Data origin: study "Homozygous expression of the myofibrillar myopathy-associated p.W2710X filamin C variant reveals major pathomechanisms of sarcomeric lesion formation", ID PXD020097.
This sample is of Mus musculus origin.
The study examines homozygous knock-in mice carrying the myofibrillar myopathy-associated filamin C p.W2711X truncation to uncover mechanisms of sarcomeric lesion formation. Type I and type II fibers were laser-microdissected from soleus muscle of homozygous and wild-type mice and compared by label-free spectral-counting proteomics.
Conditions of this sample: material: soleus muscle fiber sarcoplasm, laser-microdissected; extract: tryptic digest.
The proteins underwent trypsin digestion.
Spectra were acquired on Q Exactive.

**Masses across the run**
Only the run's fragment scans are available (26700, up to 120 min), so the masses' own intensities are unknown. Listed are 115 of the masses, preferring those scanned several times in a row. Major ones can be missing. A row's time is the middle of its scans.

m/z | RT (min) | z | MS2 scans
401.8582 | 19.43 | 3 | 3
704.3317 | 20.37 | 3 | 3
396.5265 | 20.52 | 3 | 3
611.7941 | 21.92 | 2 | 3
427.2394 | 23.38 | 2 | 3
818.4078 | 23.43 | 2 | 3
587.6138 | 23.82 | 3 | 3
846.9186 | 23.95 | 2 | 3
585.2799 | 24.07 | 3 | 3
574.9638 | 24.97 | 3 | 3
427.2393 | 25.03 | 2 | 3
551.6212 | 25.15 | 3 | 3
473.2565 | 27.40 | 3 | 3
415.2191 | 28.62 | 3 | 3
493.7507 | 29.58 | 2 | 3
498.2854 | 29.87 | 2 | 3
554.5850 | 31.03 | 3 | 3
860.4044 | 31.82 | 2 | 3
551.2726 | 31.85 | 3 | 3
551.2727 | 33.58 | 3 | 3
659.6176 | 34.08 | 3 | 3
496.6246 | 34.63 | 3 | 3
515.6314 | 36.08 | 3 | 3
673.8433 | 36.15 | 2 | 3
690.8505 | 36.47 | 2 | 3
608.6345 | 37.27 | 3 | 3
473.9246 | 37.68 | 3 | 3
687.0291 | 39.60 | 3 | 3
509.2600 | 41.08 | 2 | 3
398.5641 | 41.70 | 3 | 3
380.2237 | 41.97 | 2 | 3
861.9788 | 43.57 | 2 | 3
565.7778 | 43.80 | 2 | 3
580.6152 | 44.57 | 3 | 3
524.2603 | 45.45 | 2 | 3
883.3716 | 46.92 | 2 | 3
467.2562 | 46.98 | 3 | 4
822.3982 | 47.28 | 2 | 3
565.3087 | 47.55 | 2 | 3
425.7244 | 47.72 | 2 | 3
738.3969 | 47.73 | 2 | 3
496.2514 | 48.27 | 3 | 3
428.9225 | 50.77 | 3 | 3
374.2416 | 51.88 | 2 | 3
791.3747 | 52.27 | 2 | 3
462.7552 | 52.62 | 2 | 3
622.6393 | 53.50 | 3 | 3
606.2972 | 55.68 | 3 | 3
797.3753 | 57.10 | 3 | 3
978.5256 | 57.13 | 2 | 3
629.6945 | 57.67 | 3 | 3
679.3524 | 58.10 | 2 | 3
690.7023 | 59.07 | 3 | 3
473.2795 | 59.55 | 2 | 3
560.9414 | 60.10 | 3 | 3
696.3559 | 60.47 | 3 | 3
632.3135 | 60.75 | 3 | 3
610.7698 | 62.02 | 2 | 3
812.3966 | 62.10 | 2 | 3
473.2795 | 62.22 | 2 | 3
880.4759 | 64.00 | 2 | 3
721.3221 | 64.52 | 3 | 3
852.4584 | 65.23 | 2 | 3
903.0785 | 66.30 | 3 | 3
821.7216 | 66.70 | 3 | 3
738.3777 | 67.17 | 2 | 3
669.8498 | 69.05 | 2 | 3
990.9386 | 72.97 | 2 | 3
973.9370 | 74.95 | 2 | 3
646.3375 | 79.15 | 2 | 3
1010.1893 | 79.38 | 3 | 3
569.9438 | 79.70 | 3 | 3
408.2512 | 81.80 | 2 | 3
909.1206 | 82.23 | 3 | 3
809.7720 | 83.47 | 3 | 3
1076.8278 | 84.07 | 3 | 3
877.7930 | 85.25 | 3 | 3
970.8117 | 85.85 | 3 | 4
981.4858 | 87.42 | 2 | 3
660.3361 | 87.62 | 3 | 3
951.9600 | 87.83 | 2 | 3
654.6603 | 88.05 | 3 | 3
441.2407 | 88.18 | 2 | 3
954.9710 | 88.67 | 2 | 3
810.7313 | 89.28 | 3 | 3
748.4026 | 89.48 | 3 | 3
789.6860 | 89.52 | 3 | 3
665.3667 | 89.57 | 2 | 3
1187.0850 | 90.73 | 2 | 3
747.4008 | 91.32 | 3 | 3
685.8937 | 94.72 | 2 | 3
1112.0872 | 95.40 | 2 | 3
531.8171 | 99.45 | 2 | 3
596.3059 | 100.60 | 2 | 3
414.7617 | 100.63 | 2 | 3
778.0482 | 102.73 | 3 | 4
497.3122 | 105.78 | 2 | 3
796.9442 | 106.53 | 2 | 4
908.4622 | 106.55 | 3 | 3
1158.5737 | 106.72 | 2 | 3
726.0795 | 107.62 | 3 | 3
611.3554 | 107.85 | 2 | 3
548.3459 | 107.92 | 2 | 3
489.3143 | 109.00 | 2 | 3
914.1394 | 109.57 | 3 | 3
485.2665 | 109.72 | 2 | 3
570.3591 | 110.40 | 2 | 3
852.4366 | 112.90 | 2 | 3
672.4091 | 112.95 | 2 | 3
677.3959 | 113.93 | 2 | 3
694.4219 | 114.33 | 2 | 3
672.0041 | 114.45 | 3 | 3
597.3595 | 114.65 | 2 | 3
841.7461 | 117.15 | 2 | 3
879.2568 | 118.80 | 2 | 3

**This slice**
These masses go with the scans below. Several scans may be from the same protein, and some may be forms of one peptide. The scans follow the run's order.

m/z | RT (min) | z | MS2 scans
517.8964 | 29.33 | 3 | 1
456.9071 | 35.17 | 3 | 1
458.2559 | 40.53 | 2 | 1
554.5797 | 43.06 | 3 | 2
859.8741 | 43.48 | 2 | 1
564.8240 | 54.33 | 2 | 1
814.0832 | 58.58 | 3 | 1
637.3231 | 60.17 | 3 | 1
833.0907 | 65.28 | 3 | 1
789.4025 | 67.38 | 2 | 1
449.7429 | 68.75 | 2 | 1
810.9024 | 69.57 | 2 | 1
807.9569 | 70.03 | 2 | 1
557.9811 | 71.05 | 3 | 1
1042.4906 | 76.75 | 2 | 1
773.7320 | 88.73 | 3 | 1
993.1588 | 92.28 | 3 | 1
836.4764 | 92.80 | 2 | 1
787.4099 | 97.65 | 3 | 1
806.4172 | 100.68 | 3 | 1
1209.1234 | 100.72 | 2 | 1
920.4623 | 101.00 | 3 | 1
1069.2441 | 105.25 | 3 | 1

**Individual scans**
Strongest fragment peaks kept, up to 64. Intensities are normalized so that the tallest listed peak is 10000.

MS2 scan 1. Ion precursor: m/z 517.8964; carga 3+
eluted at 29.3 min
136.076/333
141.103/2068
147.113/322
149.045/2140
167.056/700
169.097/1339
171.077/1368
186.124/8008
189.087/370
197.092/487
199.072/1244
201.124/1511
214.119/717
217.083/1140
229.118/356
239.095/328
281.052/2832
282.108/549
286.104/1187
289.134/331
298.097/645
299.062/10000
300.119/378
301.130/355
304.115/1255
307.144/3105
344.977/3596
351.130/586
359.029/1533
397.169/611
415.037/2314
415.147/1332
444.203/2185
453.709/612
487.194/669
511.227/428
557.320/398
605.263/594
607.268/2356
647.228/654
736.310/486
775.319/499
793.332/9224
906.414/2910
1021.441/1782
Possible peptides:
- NVESTDIGEYHC(cam)K	0.99
Ion assignments: 136.08 (imm Y), 147.11 (y1), 171.08 (ST-H2O internal), 186.12 (a2), 189.09 (ST internal), 197.09 (b2-NH3), 199.07 (ES-H2O internal), 201.12 (VE-CO internal), 214.12 (b2), 217.08 (ES internal), 229.12 (VE internal), 286.10 (STD-H2O internal), 289.13 (y2-H2O), 298.10 (HC(cam) internal), 301.13 (YH internal), 304.12 (STD internal), 307.14 (y2), 397.17 (y6²⁺), 444.20 (y3), 453.71 (y7²⁺), 487.19 (GEYH internal), 511.23 (y8²⁺), 605.26 (y10²⁺), 607.27 (y4), 736.31 (y5), 775.32 (y6-H2O), 793.33 (y6), 906.41 (y7), 1021.44 (y8)

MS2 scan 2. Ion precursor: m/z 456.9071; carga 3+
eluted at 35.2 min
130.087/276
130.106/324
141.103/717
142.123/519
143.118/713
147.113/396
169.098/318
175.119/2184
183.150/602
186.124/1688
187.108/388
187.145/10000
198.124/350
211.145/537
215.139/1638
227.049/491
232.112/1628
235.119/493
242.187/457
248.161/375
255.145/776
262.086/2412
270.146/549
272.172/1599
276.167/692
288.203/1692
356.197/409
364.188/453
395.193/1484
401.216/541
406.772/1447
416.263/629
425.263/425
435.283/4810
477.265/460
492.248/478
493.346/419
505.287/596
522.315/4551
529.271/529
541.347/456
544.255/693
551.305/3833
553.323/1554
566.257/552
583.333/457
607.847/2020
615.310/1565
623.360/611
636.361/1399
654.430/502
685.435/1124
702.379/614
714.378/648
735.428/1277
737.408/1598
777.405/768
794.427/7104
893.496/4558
Possible peptides:
- TITC(cam)VGNTPHLR	0.99
Ion assignments: 175.12 (y1), 187.15 (a2), 215.14 (b2), 235.12 (PH internal), 262.09 (TC(cam) internal), 288.20 (y2), 425.26 (y3), 505.29 (y4-NH3), 522.32 (y4), 623.36 (y5), 737.41 (y6), 777.41 (y7-NH3), 794.43 (y7), 893.50 (y8)

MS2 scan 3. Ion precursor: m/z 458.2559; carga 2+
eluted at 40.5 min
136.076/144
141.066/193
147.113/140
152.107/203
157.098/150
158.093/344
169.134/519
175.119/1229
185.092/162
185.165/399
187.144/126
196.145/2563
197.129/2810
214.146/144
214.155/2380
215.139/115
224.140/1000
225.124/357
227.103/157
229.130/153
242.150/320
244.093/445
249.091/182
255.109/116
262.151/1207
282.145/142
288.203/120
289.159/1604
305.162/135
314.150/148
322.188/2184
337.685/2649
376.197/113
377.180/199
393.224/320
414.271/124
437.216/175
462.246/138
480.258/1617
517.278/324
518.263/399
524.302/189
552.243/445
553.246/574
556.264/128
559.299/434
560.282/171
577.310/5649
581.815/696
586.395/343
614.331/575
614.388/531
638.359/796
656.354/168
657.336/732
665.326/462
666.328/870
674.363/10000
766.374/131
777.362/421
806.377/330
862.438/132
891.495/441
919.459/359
Possible peptides:
- QLPPSFAR	0.98
Ion assignments: 157.10 (PS-CO internal), 158.09 (y1-NH3), 175.12 (y1), 185.09 (PS internal), 214.16 (a2), 224.14 (b2-H2O), 225.12 (b2-NH3), 229.13 (y2-NH3), 242.15 (b2), 282.15 (PPS internal), 289.16 (y5²⁺), 337.69 (y6²⁺), 376.20 (y3-NH3), 393.22 (y3), 462.25 (y4-H2O), 480.26 (y4), 559.30 (y5-H2O), 560.28 (y5-NH3), 577.31 (y5), 656.35 (y6-H2O), 657.34 (y6-NH3), 674.36 (y6)

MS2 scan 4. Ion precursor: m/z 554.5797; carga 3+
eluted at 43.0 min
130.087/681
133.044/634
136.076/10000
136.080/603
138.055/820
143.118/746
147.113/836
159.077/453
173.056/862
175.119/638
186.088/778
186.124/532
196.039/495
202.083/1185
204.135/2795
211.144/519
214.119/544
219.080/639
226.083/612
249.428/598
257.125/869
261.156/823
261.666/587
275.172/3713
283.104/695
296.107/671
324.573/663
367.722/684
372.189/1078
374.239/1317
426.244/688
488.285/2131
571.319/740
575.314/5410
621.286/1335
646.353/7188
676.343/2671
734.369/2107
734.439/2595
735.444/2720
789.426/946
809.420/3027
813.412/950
Possible peptides:
- GDAGQYTC(cam)YASNVAGK	0.99
Ion assignments: 130.09 (y1-NH3), 133.04 (imm C(cam)), 136.08 (imm Y), 147.11 (y1), 159.08 (AS internal), 173.06 (b2), 186.09 (GQ internal), 186.12 (y2-H2O), 202.08 (SN internal), 204.14 (y2), 214.12 (NV internal), 226.08 (b3-H2O), 257.13 (AGQ internal), 275.17 (y3), 283.10 (b4-H2O), 372.19 (ASNV internal), 374.24 (y4), 488.29 (y5), 575.31 (y6), 646.35 (y7), 809.42 (y8)

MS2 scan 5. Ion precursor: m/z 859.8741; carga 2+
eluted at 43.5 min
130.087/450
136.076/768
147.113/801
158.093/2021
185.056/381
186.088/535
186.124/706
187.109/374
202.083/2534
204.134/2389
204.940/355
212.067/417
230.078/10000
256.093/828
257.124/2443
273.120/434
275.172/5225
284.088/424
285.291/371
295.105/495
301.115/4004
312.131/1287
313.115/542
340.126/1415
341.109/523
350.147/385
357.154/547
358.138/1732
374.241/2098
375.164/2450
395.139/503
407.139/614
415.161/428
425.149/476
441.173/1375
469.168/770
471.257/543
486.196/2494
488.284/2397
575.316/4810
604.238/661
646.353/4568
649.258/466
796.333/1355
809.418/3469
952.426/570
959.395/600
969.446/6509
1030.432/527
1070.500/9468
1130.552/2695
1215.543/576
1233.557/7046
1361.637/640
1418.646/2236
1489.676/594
Possible peptides:
- (cam)-GDAGQYTC(cam)YASNVAGK	0.45
- GD(cam)AGQYTC(cam)YASNVAGK	0.20
Positional isomers that this scan does not fully resolve.
Ion assignments (top candidate): 130.09 (y1-NH3), 136.08 (imm Y), 147.11 (y1), 158.09 (GQ-CO internal), 186.09 (GQ internal), 186.12 (y2-H2O), 187.11 (y2-NH3), 202.08 (a2), 204.13 (y2), 212.07 (b2-H2O), 230.08 (b2), 257.12 (AGQ internal), 273.12 (a3), 275.17 (y3), 301.12 (b3), 340.13 (b4-H2O), 358.14 (b4), 374.24 (y4), 395.14 (C(cam)YA internal), 407.14 (YTC(cam)-H2O internal), 425.15 (YTC(cam) internal), 469.17 (b5-NH3), 471.26 (y5-NH3), 486.20 (b5), 488.28 (y5), 575.32 (y6), 646.35 (y7), 649.26 (b6), 809.42 (y8), 952.43 (y9-NH3), 969.45 (y9), 1070.50 (y10), 1215.54 (y11-H2O), 1233.56 (y11), 1418.65 (y13), 1489.68 (y14)

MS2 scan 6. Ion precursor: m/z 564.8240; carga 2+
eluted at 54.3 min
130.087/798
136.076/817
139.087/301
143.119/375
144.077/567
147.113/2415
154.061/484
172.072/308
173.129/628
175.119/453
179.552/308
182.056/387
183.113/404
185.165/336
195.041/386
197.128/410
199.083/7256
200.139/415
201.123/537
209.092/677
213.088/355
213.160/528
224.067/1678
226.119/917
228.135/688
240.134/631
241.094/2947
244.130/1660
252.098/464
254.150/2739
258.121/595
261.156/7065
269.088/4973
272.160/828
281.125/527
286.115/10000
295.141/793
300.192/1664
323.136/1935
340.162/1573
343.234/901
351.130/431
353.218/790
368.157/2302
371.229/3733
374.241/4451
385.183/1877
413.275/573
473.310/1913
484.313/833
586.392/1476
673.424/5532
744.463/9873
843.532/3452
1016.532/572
Possible peptides:
- (cam)-NNVASLVINK	0.80
Ion assignments: 130.09 (y1-NH3), 144.08 (a1), 147.11 (y1), 172.07 (b1), 173.13 (SL-CO internal), 183.11 (SL-H2O internal), 185.17 (LV-CO internal), 200.14 (IN-CO internal), 201.12 (SL internal), 213.16 (LV internal), 228.14 (IN internal), 244.13 (y2-NH3), 254.15 (ASL-H2O internal), 258.12 (a2), 261.16 (y2), 269.09 (b2-NH3), 272.16 (ASL internal), 286.12 (b2), 300.19 (SLV internal), 368.16 (b3-NH3), 371.23 (VASL internal), 374.24 (y3), 385.18 (b3), 413.28 (SLVI internal), 473.31 (y4), 586.39 (y5), 673.42 (y6), 744.46 (y7), 843.53 (y8)

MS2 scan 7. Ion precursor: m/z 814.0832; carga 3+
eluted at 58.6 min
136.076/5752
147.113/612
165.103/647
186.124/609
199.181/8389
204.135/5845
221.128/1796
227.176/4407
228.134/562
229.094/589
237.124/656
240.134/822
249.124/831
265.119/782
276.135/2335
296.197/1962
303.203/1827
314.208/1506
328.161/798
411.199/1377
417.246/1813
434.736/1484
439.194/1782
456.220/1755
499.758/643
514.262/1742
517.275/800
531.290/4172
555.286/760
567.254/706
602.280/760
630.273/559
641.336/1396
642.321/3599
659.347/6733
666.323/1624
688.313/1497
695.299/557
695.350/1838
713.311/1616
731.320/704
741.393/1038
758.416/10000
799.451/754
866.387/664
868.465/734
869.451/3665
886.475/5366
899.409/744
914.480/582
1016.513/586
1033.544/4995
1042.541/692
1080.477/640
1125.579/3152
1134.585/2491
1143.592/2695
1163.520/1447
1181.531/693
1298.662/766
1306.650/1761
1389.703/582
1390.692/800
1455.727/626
Possible peptides:
- ILSVEKEDAGTYTFQVQNNVGK	0.99
Ion assignments: 136.08 (imm Y), 147.11 (y1), 186.12 (y2-H2O), 199.18 (a2), 204.14 (y2), 221.13 (TF-CO internal), 227.18 (b2), 228.13 (QV internal), 229.09 (NN internal), 237.12 (TY-CO internal), 249.12 (TF internal), 265.12 (TY internal), 276.14 (FQ internal), 296.20 (b3-H2O), 303.20 (y3), 314.21 (b3), 328.16 (NNV internal), 417.25 (y4), 456.22 (VQNN internal), 514.26 (y5-NH3), 517.28 (y9²⁺), 531.29 (y5), 642.32 (y6-NH3), 659.35 (y6), 695.35 (b13-H2O²⁺), 741.39 (y7-NH3), 758.42 (y7), 799.45 (b7), 869.45 (y8-NH3), 886.48 (y8), 914.48 (b8), 1016.51 (y9-NH3), 1033.54 (y9), 1042.54 (b10), 1125.58 (b11-H2O), 1134.59 (y10), 1143.59 (b11), 1306.65 (b12), 1389.70 (b13-H2O), 1455.73 (y13)

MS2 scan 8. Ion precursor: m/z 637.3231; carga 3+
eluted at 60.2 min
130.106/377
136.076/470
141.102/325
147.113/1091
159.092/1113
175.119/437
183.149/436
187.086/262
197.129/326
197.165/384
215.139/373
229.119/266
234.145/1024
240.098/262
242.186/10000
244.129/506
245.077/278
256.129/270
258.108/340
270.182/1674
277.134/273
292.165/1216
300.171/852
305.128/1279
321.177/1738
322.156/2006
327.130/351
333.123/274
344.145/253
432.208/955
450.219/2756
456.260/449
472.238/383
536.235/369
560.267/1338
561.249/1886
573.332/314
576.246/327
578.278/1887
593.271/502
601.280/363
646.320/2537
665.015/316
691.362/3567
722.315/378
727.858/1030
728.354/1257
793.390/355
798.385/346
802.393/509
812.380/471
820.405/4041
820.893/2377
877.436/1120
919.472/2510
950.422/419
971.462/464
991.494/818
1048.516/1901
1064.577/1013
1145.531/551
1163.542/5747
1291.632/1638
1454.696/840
Possible peptides:
- (cam)-VLWYKDEVEIQESSK	0.85
Ion assignments: 136.08 (imm Y), 147.11 (y1), 159.09 (imm W), 229.12 (EV internal), 234.15 (y2), 240.10 (QE-H2O internal), 242.19 (a2), 244.13 (KD internal), 245.08 (DE internal), 258.11 (QE internal), 270.18 (b2), 292.17 (YK internal), 300.17 (LW internal), 321.18 (y3), 344.15 (DEV internal), 432.21 (y4-H2O), 450.22 (y4), 456.26 (b3), 472.24 (KDEV internal), 536.24 (YKDE internal), 560.27 (y5-H2O), 561.25 (y5-NH3), 578.28 (y5), 593.27 (WYKD internal), 646.32 (y11²⁺), 691.36 (y6), 727.86 (y12²⁺), 728.35 (y12²⁺ iso1), 802.39 (y7-H2O), 812.38 (y13-NH3²⁺), 820.41 (y7), 820.89 (y13²⁺), 877.44 (y14²⁺), 919.47 (y8), 991.49 (b7), 1048.52 (y9), 1145.53 (y10-H2O), 1163.54 (y10), 1291.63 (y11), 1454.70 (y12)

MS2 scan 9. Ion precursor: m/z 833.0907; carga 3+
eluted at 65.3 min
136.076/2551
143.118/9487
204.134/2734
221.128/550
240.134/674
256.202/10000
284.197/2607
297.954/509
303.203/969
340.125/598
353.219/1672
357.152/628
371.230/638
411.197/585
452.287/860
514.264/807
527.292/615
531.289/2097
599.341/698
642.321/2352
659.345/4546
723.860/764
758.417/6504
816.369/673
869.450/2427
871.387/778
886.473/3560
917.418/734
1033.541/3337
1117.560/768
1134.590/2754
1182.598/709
Against scan 7, this peptide measures about 57.02 Da heavier. Recurring here: scan 7's y2, y3, y5, y6, y7, y8, y9 and y10. Moved by the same mass: that scan's b2 to 284.20, b3 to 371.23.
Possible peptides:
- (cam)-ILSVEKEDAGTYTFQVQNNVGK	0.70
Ion assignments: 136.08 (imm Y), 143.12 (a1), 204.13 (y2), 256.20 (a2), 284.20 (b2), 303.20 (y3), 353.22 (b3-H2O), 357.15 (QNN internal), 371.23 (b3), 452.29 (b4-H2O), 514.26 (y5-NH3), 531.29 (y5), 599.34 (b5), 642.32 (y6-NH3), 659.35 (y6), 723.86 (b13-H2O²⁺), 758.42 (y7), 869.45 (y8-NH3), 886.47 (y8), 1033.54 (y9), 1117.56 (y10-NH3), 1134.59 (y10), 1182.60 (b11-H2O)

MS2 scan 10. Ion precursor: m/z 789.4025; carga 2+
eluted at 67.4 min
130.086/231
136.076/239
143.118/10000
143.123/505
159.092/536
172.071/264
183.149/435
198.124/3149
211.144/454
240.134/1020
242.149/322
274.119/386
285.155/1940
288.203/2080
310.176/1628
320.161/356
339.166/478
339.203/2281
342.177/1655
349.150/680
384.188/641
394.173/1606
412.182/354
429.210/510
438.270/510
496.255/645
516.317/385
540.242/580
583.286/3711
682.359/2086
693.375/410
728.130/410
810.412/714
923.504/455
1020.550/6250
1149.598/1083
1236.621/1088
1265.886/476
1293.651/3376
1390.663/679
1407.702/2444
Possible peptides:
- (cam)-INGSEPLQVSWYK	0.85
Ion assignments: 130.09 (y1-NH3), 136.08 (imm Y), 143.12 (a1), 159.09 (imm W), 172.07 (NG internal), 183.15 (PL-CO internal), 211.14 (PL internal), 242.15 (LQ internal), 274.12 (SW internal), 285.16 (b2), 310.18 (y2), 339.20 (PLQ internal), 342.18 (b3), 412.18 (b4-NH3), 429.21 (b4), 438.27 (PLQV internal), 496.26 (y3), 540.24 (b5-H2O), 583.29 (y4), 682.36 (y5), 810.41 (y6), 923.50 (y7), 1020.55 (y8), 1149.60 (y9), 1236.62 (y10), 1293.65 (y11), 1390.66 (y12-NH3), 1407.70 (y12)

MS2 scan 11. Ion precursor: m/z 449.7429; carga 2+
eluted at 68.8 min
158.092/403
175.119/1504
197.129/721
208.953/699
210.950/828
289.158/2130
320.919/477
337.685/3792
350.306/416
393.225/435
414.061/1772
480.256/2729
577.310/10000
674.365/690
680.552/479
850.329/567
Relative to scan 3, this peptide measures about 17.03 Da lighter. The peaks in common include scan 3's y1, y3, y4, y5, y5²⁺, y6 and y6²⁺.
Possible peptides:
- (pyro)-QLPPSFAR	0.99
Ion assignments: 158.09 (y1-NH3), 175.12 (y1), 197.13 (a2), 289.16 (y5²⁺), 337.69 (y6²⁺), 393.23 (y3), 480.26 (y4), 577.31 (y5), 674.37 (y6)

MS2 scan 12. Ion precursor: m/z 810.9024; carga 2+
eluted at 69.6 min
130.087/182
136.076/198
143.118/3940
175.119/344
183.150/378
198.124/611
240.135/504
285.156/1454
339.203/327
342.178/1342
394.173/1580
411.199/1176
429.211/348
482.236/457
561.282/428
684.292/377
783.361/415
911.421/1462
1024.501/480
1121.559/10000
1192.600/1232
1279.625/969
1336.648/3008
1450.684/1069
Possible peptides:
- (cam)-LNGSAPIQVC(cam)WYR	0.85
Ion assignments: 136.08 (imm Y), 143.12 (a1), 175.12 (y1), 285.16 (b2), 339.20 (PIQ internal), 342.18 (b3), 411.20 (b4-H2O), 429.21 (b4), 482.24 (b5-H2O), 561.28 (y8²⁺), 684.29 (y4), 783.36 (y5), 911.42 (y6), 1024.50 (y7), 1121.56 (y8), 1192.60 (y9), 1279.63 (y10), 1336.65 (y11), 1450.68 (y12)

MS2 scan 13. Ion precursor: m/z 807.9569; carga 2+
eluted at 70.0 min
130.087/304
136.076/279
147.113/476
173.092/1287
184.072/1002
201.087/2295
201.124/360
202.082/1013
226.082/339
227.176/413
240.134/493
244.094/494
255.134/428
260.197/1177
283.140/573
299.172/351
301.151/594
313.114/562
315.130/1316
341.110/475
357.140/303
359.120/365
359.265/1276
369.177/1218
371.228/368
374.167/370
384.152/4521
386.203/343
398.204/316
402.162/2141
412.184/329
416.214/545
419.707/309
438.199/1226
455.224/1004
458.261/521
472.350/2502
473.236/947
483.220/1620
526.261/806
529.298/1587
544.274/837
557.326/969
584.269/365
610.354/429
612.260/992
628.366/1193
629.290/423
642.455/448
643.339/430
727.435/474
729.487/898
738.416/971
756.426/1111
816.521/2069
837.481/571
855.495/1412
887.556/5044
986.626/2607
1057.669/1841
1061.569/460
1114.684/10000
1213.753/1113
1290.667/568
Possible peptides:
- AENSVGAVASSAVLVIK	0.99
Ion assignments: 130.09 (y1-NH3), 147.11 (y1), 173.09 (a2), 184.07 (NS-H2O internal), 201.09 (b2), 202.08 (NS internal), 226.08 (EN-H2O internal), 244.09 (EN internal), 260.20 (y2), 283.14 (NSV-H2O internal), 299.17 (GAVA internal), 301.15 (NSV internal), 315.13 (b3), 359.27 (y3), 371.23 (SAVL internal), 374.17 (a4), 384.15 (b4-H2O), 402.16 (b4), 472.35 (y4), 483.22 (b5-H2O), 612.26 (b7-NH3), 629.29 (b7), 642.46 (y6), 729.49 (y7), 816.52 (y8), 887.56 (y9), 986.63 (y10), 1057.67 (y11), 1114.68 (y12), 1213.75 (y13)

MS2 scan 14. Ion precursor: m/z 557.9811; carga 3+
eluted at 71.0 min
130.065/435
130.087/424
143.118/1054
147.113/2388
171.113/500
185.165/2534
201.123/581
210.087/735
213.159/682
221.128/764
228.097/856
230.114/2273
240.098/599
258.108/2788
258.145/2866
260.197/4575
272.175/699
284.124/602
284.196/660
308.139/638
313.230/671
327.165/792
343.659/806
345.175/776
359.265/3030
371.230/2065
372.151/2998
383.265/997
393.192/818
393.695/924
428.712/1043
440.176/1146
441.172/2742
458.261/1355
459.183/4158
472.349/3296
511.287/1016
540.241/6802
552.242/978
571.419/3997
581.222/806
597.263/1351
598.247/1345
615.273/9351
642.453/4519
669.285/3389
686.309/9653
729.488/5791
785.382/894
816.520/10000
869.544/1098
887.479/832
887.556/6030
Against scan 13, this peptide measures about 57.02 Da heavier. Recurring here: that scan's y1, y2, y3, y4, y6, y7, y8 and y9. Shifted by that mass: that scan's b2 to 258.11, b3 to 372.15, b4 to 459.18, b7 to 686.31.
Possible peptides:
- (cam)-AENSVGAVASSAVLVIK	0.70
Ion assignments: 130.09 (y1-NH3), 143.12 (AV-CO internal), 147.11 (y1), 171.11 (AV internal), 185.17 (VL-CO internal), 213.16 (VL internal), 230.11 (a2), 240.10 (b2-H2O), 258.11 (b2), 258.15 (VAS internal), 260.20 (y2), 284.20 (AVL internal), 345.18 (VASS internal), 359.27 (y3), 371.23 (SAVL internal), 372.15 (b3), 383.27 (AVLV internal), 441.17 (b4-H2O), 459.18 (b4), 472.35 (y4), 540.24 (b5-H2O), 571.42 (y5), 597.26 (b6-H2O), 598.25 (b6-NH3), 615.27 (b6), 642.45 (y6), 669.29 (b7-NH3), 686.31 (b7), 729.49 (y7), 785.38 (b8), 816.52 (y8), 869.54 (y9-H2O), 887.56 (y9)

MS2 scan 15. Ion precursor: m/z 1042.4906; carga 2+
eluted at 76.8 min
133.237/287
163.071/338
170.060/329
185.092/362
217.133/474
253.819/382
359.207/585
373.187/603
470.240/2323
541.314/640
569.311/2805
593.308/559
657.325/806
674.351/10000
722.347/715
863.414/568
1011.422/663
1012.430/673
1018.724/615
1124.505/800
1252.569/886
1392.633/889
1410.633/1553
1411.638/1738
Possible peptides:
- GADVHLEC(cam)ELQGTPPFQVS	0.90
Ion assignments: 373.19 (PFQ internal), 470.24 (PPFQ internal), 569.31 (PPFQV internal), 593.31 (b6), 657.33 (y6-NH3), 674.35 (y6), 722.35 (b7), 1011.42 (b9), 1012.43 (b9 iso1), 1124.51 (b10), 1252.57 (b11), 1392.63 (b13-H2O), 1410.63 (b13), 1411.64 (b13 iso1)

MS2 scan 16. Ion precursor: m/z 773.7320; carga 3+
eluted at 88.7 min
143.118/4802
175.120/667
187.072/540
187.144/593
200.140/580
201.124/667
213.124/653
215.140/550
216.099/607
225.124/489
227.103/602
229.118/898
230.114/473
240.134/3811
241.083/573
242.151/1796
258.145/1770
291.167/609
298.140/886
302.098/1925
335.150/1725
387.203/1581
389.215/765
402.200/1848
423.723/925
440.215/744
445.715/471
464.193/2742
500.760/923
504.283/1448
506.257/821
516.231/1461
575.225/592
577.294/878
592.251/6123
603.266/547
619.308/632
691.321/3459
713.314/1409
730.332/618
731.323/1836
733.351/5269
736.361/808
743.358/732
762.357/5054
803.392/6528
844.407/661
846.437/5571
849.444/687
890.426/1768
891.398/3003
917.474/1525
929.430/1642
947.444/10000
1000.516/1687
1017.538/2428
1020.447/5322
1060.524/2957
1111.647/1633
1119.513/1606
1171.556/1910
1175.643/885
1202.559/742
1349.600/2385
Possible peptides:
- (cam)-ISFVDNIATLQLGSPEASQSGK	0.75
Ion assignments: 143.12 (a1), 187.14 (TL-CO internal), 215.14 (TL internal), 216.10 (SQ internal), 227.10 (PE internal), 240.13 (b2-H2O), 242.15 (LQ internal), 258.15 (b2), 291.17 (y3), 298.14 (PEA internal), 387.20 (b3-H2O), 402.20 (y8²⁺), 445.72 (y9²⁺), 504.28 (b4), 506.26 (y5), 577.29 (y6), 619.31 (b5), 733.35 (b6), 803.39 (y8), 846.44 (b7), 890.43 (y9), 917.47 (b8), 929.43 (y10-H2O), 947.44 (y10), 1000.52 (b9-H2O), 1060.52 (y11), 1171.56 (y12-NH3)

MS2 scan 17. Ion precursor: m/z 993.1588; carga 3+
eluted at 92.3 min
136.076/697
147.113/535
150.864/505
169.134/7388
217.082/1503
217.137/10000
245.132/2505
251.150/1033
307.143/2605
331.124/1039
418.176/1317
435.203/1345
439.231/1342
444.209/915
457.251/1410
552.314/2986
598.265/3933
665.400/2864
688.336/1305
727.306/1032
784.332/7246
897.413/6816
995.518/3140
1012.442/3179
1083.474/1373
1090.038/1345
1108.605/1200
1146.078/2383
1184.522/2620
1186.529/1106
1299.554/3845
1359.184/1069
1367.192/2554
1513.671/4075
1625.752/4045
Possible peptides:
- IMSENLLTSIHILNVDTADIGEYQC(cam)K	0.99
Ion assignments: 136.08 (imm Y), 147.11 (y1), 217.08 (SE internal), 217.14 (a2), 245.13 (b2), 251.15 (IH internal), 307.14 (y2), 331.12 (SEN internal), 418.18 (y3-NH3), 435.20 (y3), 439.23 (TSIH internal), 444.21 (SENL internal), 598.27 (y4), 688.34 (b6), 727.31 (y5), 784.33 (y6), 897.41 (y7), 1012.44 (y8), 1083.47 (y9), 1184.52 (y10), 1299.55 (y11), 1367.19 (y24²⁺), 1625.75 (y14)

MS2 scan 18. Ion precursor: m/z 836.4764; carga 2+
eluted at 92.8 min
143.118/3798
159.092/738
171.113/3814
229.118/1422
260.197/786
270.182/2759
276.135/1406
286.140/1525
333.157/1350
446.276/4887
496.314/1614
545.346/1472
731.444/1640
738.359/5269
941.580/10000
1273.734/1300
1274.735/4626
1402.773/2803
Possible peptides:
- AVVEGFQPISVVWLK	0.99
Ion assignments: 143.12 (a2), 159.09 (imm W), 171.11 (b2), 229.12 (VE internal), 260.20 (y2), 270.18 (b3), 276.14 (FQ internal), 286.14 (VEG internal), 333.16 (GFQ internal), 446.28 (y3), 496.31 (PISVV internal), 545.35 (y4), 731.44 (y6), 941.58 (y8), 1273.73 (y11), 1402.77 (y12)

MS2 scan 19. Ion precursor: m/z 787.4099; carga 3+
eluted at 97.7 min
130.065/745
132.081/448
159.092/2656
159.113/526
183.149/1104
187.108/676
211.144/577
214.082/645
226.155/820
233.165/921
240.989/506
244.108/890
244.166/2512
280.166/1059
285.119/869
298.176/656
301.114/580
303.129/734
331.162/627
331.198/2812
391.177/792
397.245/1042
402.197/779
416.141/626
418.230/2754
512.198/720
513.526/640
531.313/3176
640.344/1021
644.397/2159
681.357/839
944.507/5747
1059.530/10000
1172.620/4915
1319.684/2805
Possible peptides:
- VSGSAPISVGWFLDGNEIISSPK	0.99
Ion assignments: 159.09 (imm W), 159.11 (a2), 183.15 (PI-CO internal), 187.11 (b2), 211.14 (PI internal), 226.16 (y2-H2O), 244.11 (GW internal), 244.17 (y2), 280.17 (PIS-H2O internal), 298.18 (PIS internal), 301.11 (GNE internal), 303.13 (SGSA internal), 331.16 (b4), 331.20 (y3), 391.18 (GWF internal), 397.25 (PISV internal), 402.20 (b5), 416.14 (DGNE internal), 418.23 (y4), 531.31 (y5), 640.34 (PISVGW internal), 644.40 (y6), 681.36 (b8-H2O), 944.51 (y9), 1059.53 (y10), 1172.62 (y11), 1319.68 (y12)

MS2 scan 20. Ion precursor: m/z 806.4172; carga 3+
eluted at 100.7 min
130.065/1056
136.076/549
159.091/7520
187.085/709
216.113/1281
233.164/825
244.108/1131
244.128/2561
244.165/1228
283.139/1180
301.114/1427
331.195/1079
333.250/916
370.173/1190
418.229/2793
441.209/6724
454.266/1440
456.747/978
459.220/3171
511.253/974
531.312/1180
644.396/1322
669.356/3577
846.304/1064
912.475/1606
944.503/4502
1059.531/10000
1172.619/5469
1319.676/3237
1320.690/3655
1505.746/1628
Against scan 19, the neutral mass is about 57.02 Da heavier. Recurring here: that scan's y3, y4, y5, y6, y9, y10, y11 and y12. Shifted by that mass: scan 19's b2 to 244.13, b5 to 459.22.
Possible peptides:
- (cam)-VSGSAPISVGWFLDGNEIISSPK	0.75
Ion assignments: 159.09 (imm W), 216.11 (GW-CO internal), 244.11 (GW internal), 244.13 (b2), 244.17 (y2), 283.14 (b3-H2O), 301.11 (GNE internal), 331.20 (y3), 370.17 (b4-H2O), 418.23 (y4), 441.21 (b5-H2O), 454.27 (PISVG internal), 459.22 (b5), 531.31 (y5), 644.40 (y6), 669.36 (b7), 912.48 (b10), 944.50 (y9), 1059.53 (y10), 1172.62 (y11), 1319.68 (y12), 1320.69 (y12 iso1), 1505.75 (y13)

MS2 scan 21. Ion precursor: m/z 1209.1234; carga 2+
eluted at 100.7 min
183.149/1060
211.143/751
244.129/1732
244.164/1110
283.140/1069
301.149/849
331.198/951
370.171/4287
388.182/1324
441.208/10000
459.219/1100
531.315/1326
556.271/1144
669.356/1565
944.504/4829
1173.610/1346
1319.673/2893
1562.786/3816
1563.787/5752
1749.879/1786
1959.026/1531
Against scan 19, this peptide measures about 57.02 Da heavier. Recurring here: scan 19's y2, y3, y5, y9 and y12. Moved by the same mass: that scan's b2 to 244.13, b4 to 388.18, b5 to 459.22.
Possible peptides:
- (cam)-VSGSAPISVGWFLDGNEIISSPK	0.75
Ion assignments: 183.15 (PI-CO internal), 211.14 (PI internal), 244.13 (b2), 244.16 (y2), 283.14 (b3-H2O), 301.15 (b3), 331.20 (y3), 370.17 (b4-H2O), 388.18 (b4), 441.21 (b5-H2O), 459.22 (b5), 531.32 (y5), 556.27 (b6), 669.36 (b7), 944.50 (y9), 1319.67 (y12), 1562.79 (y14), 1563.79 (y14 iso1), 1959.03 (y18)

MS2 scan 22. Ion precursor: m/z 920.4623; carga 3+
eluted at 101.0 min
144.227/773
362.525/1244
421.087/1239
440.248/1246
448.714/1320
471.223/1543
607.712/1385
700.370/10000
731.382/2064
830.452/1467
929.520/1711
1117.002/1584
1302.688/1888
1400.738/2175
Possible peptides:
- GSDVILQC(cam)EISGTPPFEVVWVK(fo)DR	0.40
Ion assignments: 471.22 (PPFE internal), 700.37 (y11²⁺), 731.38 (y5), 830.45 (y6), 929.52 (y7), 1302.69 (y10)

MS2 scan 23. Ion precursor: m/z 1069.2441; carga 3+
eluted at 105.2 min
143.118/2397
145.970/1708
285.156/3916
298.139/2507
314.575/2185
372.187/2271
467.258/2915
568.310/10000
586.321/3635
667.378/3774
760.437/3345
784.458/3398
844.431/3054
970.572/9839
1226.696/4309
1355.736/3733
Possible peptides:
- (cam)-LNSLTVVAGEPAELQASIEGAQPISVQWLK	0.40
Ion assignments: 143.12 (a1), 285.16 (b2), 298.14 (EPA internal), 372.19 (b3), 467.26 (b4-H2O), 568.31 (b5-H2O), 586.32 (b5), 667.38 (b6-H2O), 760.44 (y6), 784.46 (b7), 970.57 (y8), 1226.70 (y11), 1355.74 (y12)

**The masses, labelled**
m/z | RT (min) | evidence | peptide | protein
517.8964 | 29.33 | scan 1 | NVESTDIGEYHC(cam)K | Ttn
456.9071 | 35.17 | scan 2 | TITC(cam)VGNTPHLR | Ttn
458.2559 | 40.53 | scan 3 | QLPPSFAR | Ttn
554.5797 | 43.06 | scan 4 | GDAGQYTC(cam)YASNVAGK | Ttn
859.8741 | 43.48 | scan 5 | (cam)-GDAGQYTC(cam)YASNVAGK (only a guess) | Ttn, if the peptide is right
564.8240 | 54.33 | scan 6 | (cam)-NNVASLVINK (uncertain) | Ttn, if the peptide is right
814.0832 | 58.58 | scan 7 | ILSVEKEDAGTYTFQVQNNVGK | Ttn
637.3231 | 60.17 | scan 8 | (cam)-VLWYKDEVEIQESSK | Ttn
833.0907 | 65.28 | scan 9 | (cam)-ILSVEKEDAGTYTFQVQNNVGK (uncertain) | Ttn, if the peptide is right
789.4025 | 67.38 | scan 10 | (cam)-INGSEPLQVSWYK | Ttn
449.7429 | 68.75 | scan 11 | (pyro)-QLPPSFAR | Ttn
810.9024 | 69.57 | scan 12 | (cam)-LNGSAPIQVC(cam)WYR | Ttn
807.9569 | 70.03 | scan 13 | AENSVGAVASSAVLVIK | Ttn
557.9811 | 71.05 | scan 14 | (cam)-AENSVGAVASSAVLVIK (uncertain) | Ttn, if the peptide is right
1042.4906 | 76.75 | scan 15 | GADVHLEC(cam)ELQGTPPFQVS | Ttn
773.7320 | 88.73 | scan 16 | (cam)-ISFVDNIATLQLGSPEASQSGK (uncertain) | Ttn, if the peptide is right
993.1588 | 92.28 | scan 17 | IMSENLLTSIHILNVDTADIGEYQC(cam)K | Ttn
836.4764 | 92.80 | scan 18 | AVVEGFQPISVVWLK | Ttn
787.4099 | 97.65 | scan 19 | VSGSAPISVGWFLDGNEIISSPK | Ttn
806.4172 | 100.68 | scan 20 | (cam)-VSGSAPISVGWFLDGNEIISSPK (uncertain) | Ttn, if the peptide is right
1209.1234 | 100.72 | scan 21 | (cam)-VSGSAPISVGWFLDGNEIISSPK (uncertain) | Ttn, if the peptide is right
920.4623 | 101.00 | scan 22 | GSDVILQC(cam)EISGTPPFEVVWVK(fo)DR (only a guess) | Ttn, if the peptide is right
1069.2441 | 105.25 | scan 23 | (cam)-LNSLTVVAGEPAELQASIEGAQPISVQWLK (only a guess) | Ttn, if the peptide is right

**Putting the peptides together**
- Scans 1, 2, 3, 4, 7, 8, 10, 11, 12, 13, 15, 17, 18 and 19: 13 peptides of Titin (Ttn, A2ASS6). These scans cover residues 6466-6478, 6651-6672, 7060-7067, 7086-7098, 7206-7217, 7460-7474, 7652-7674, 7982-7998, 8027-8039, 8165-8180, 8225-8239, 8301-8319 and 8335-8360 of its 35213 residues. Scans 5, 6, 9, 14, 16, 20, 21, 22 and 23 may belong here too.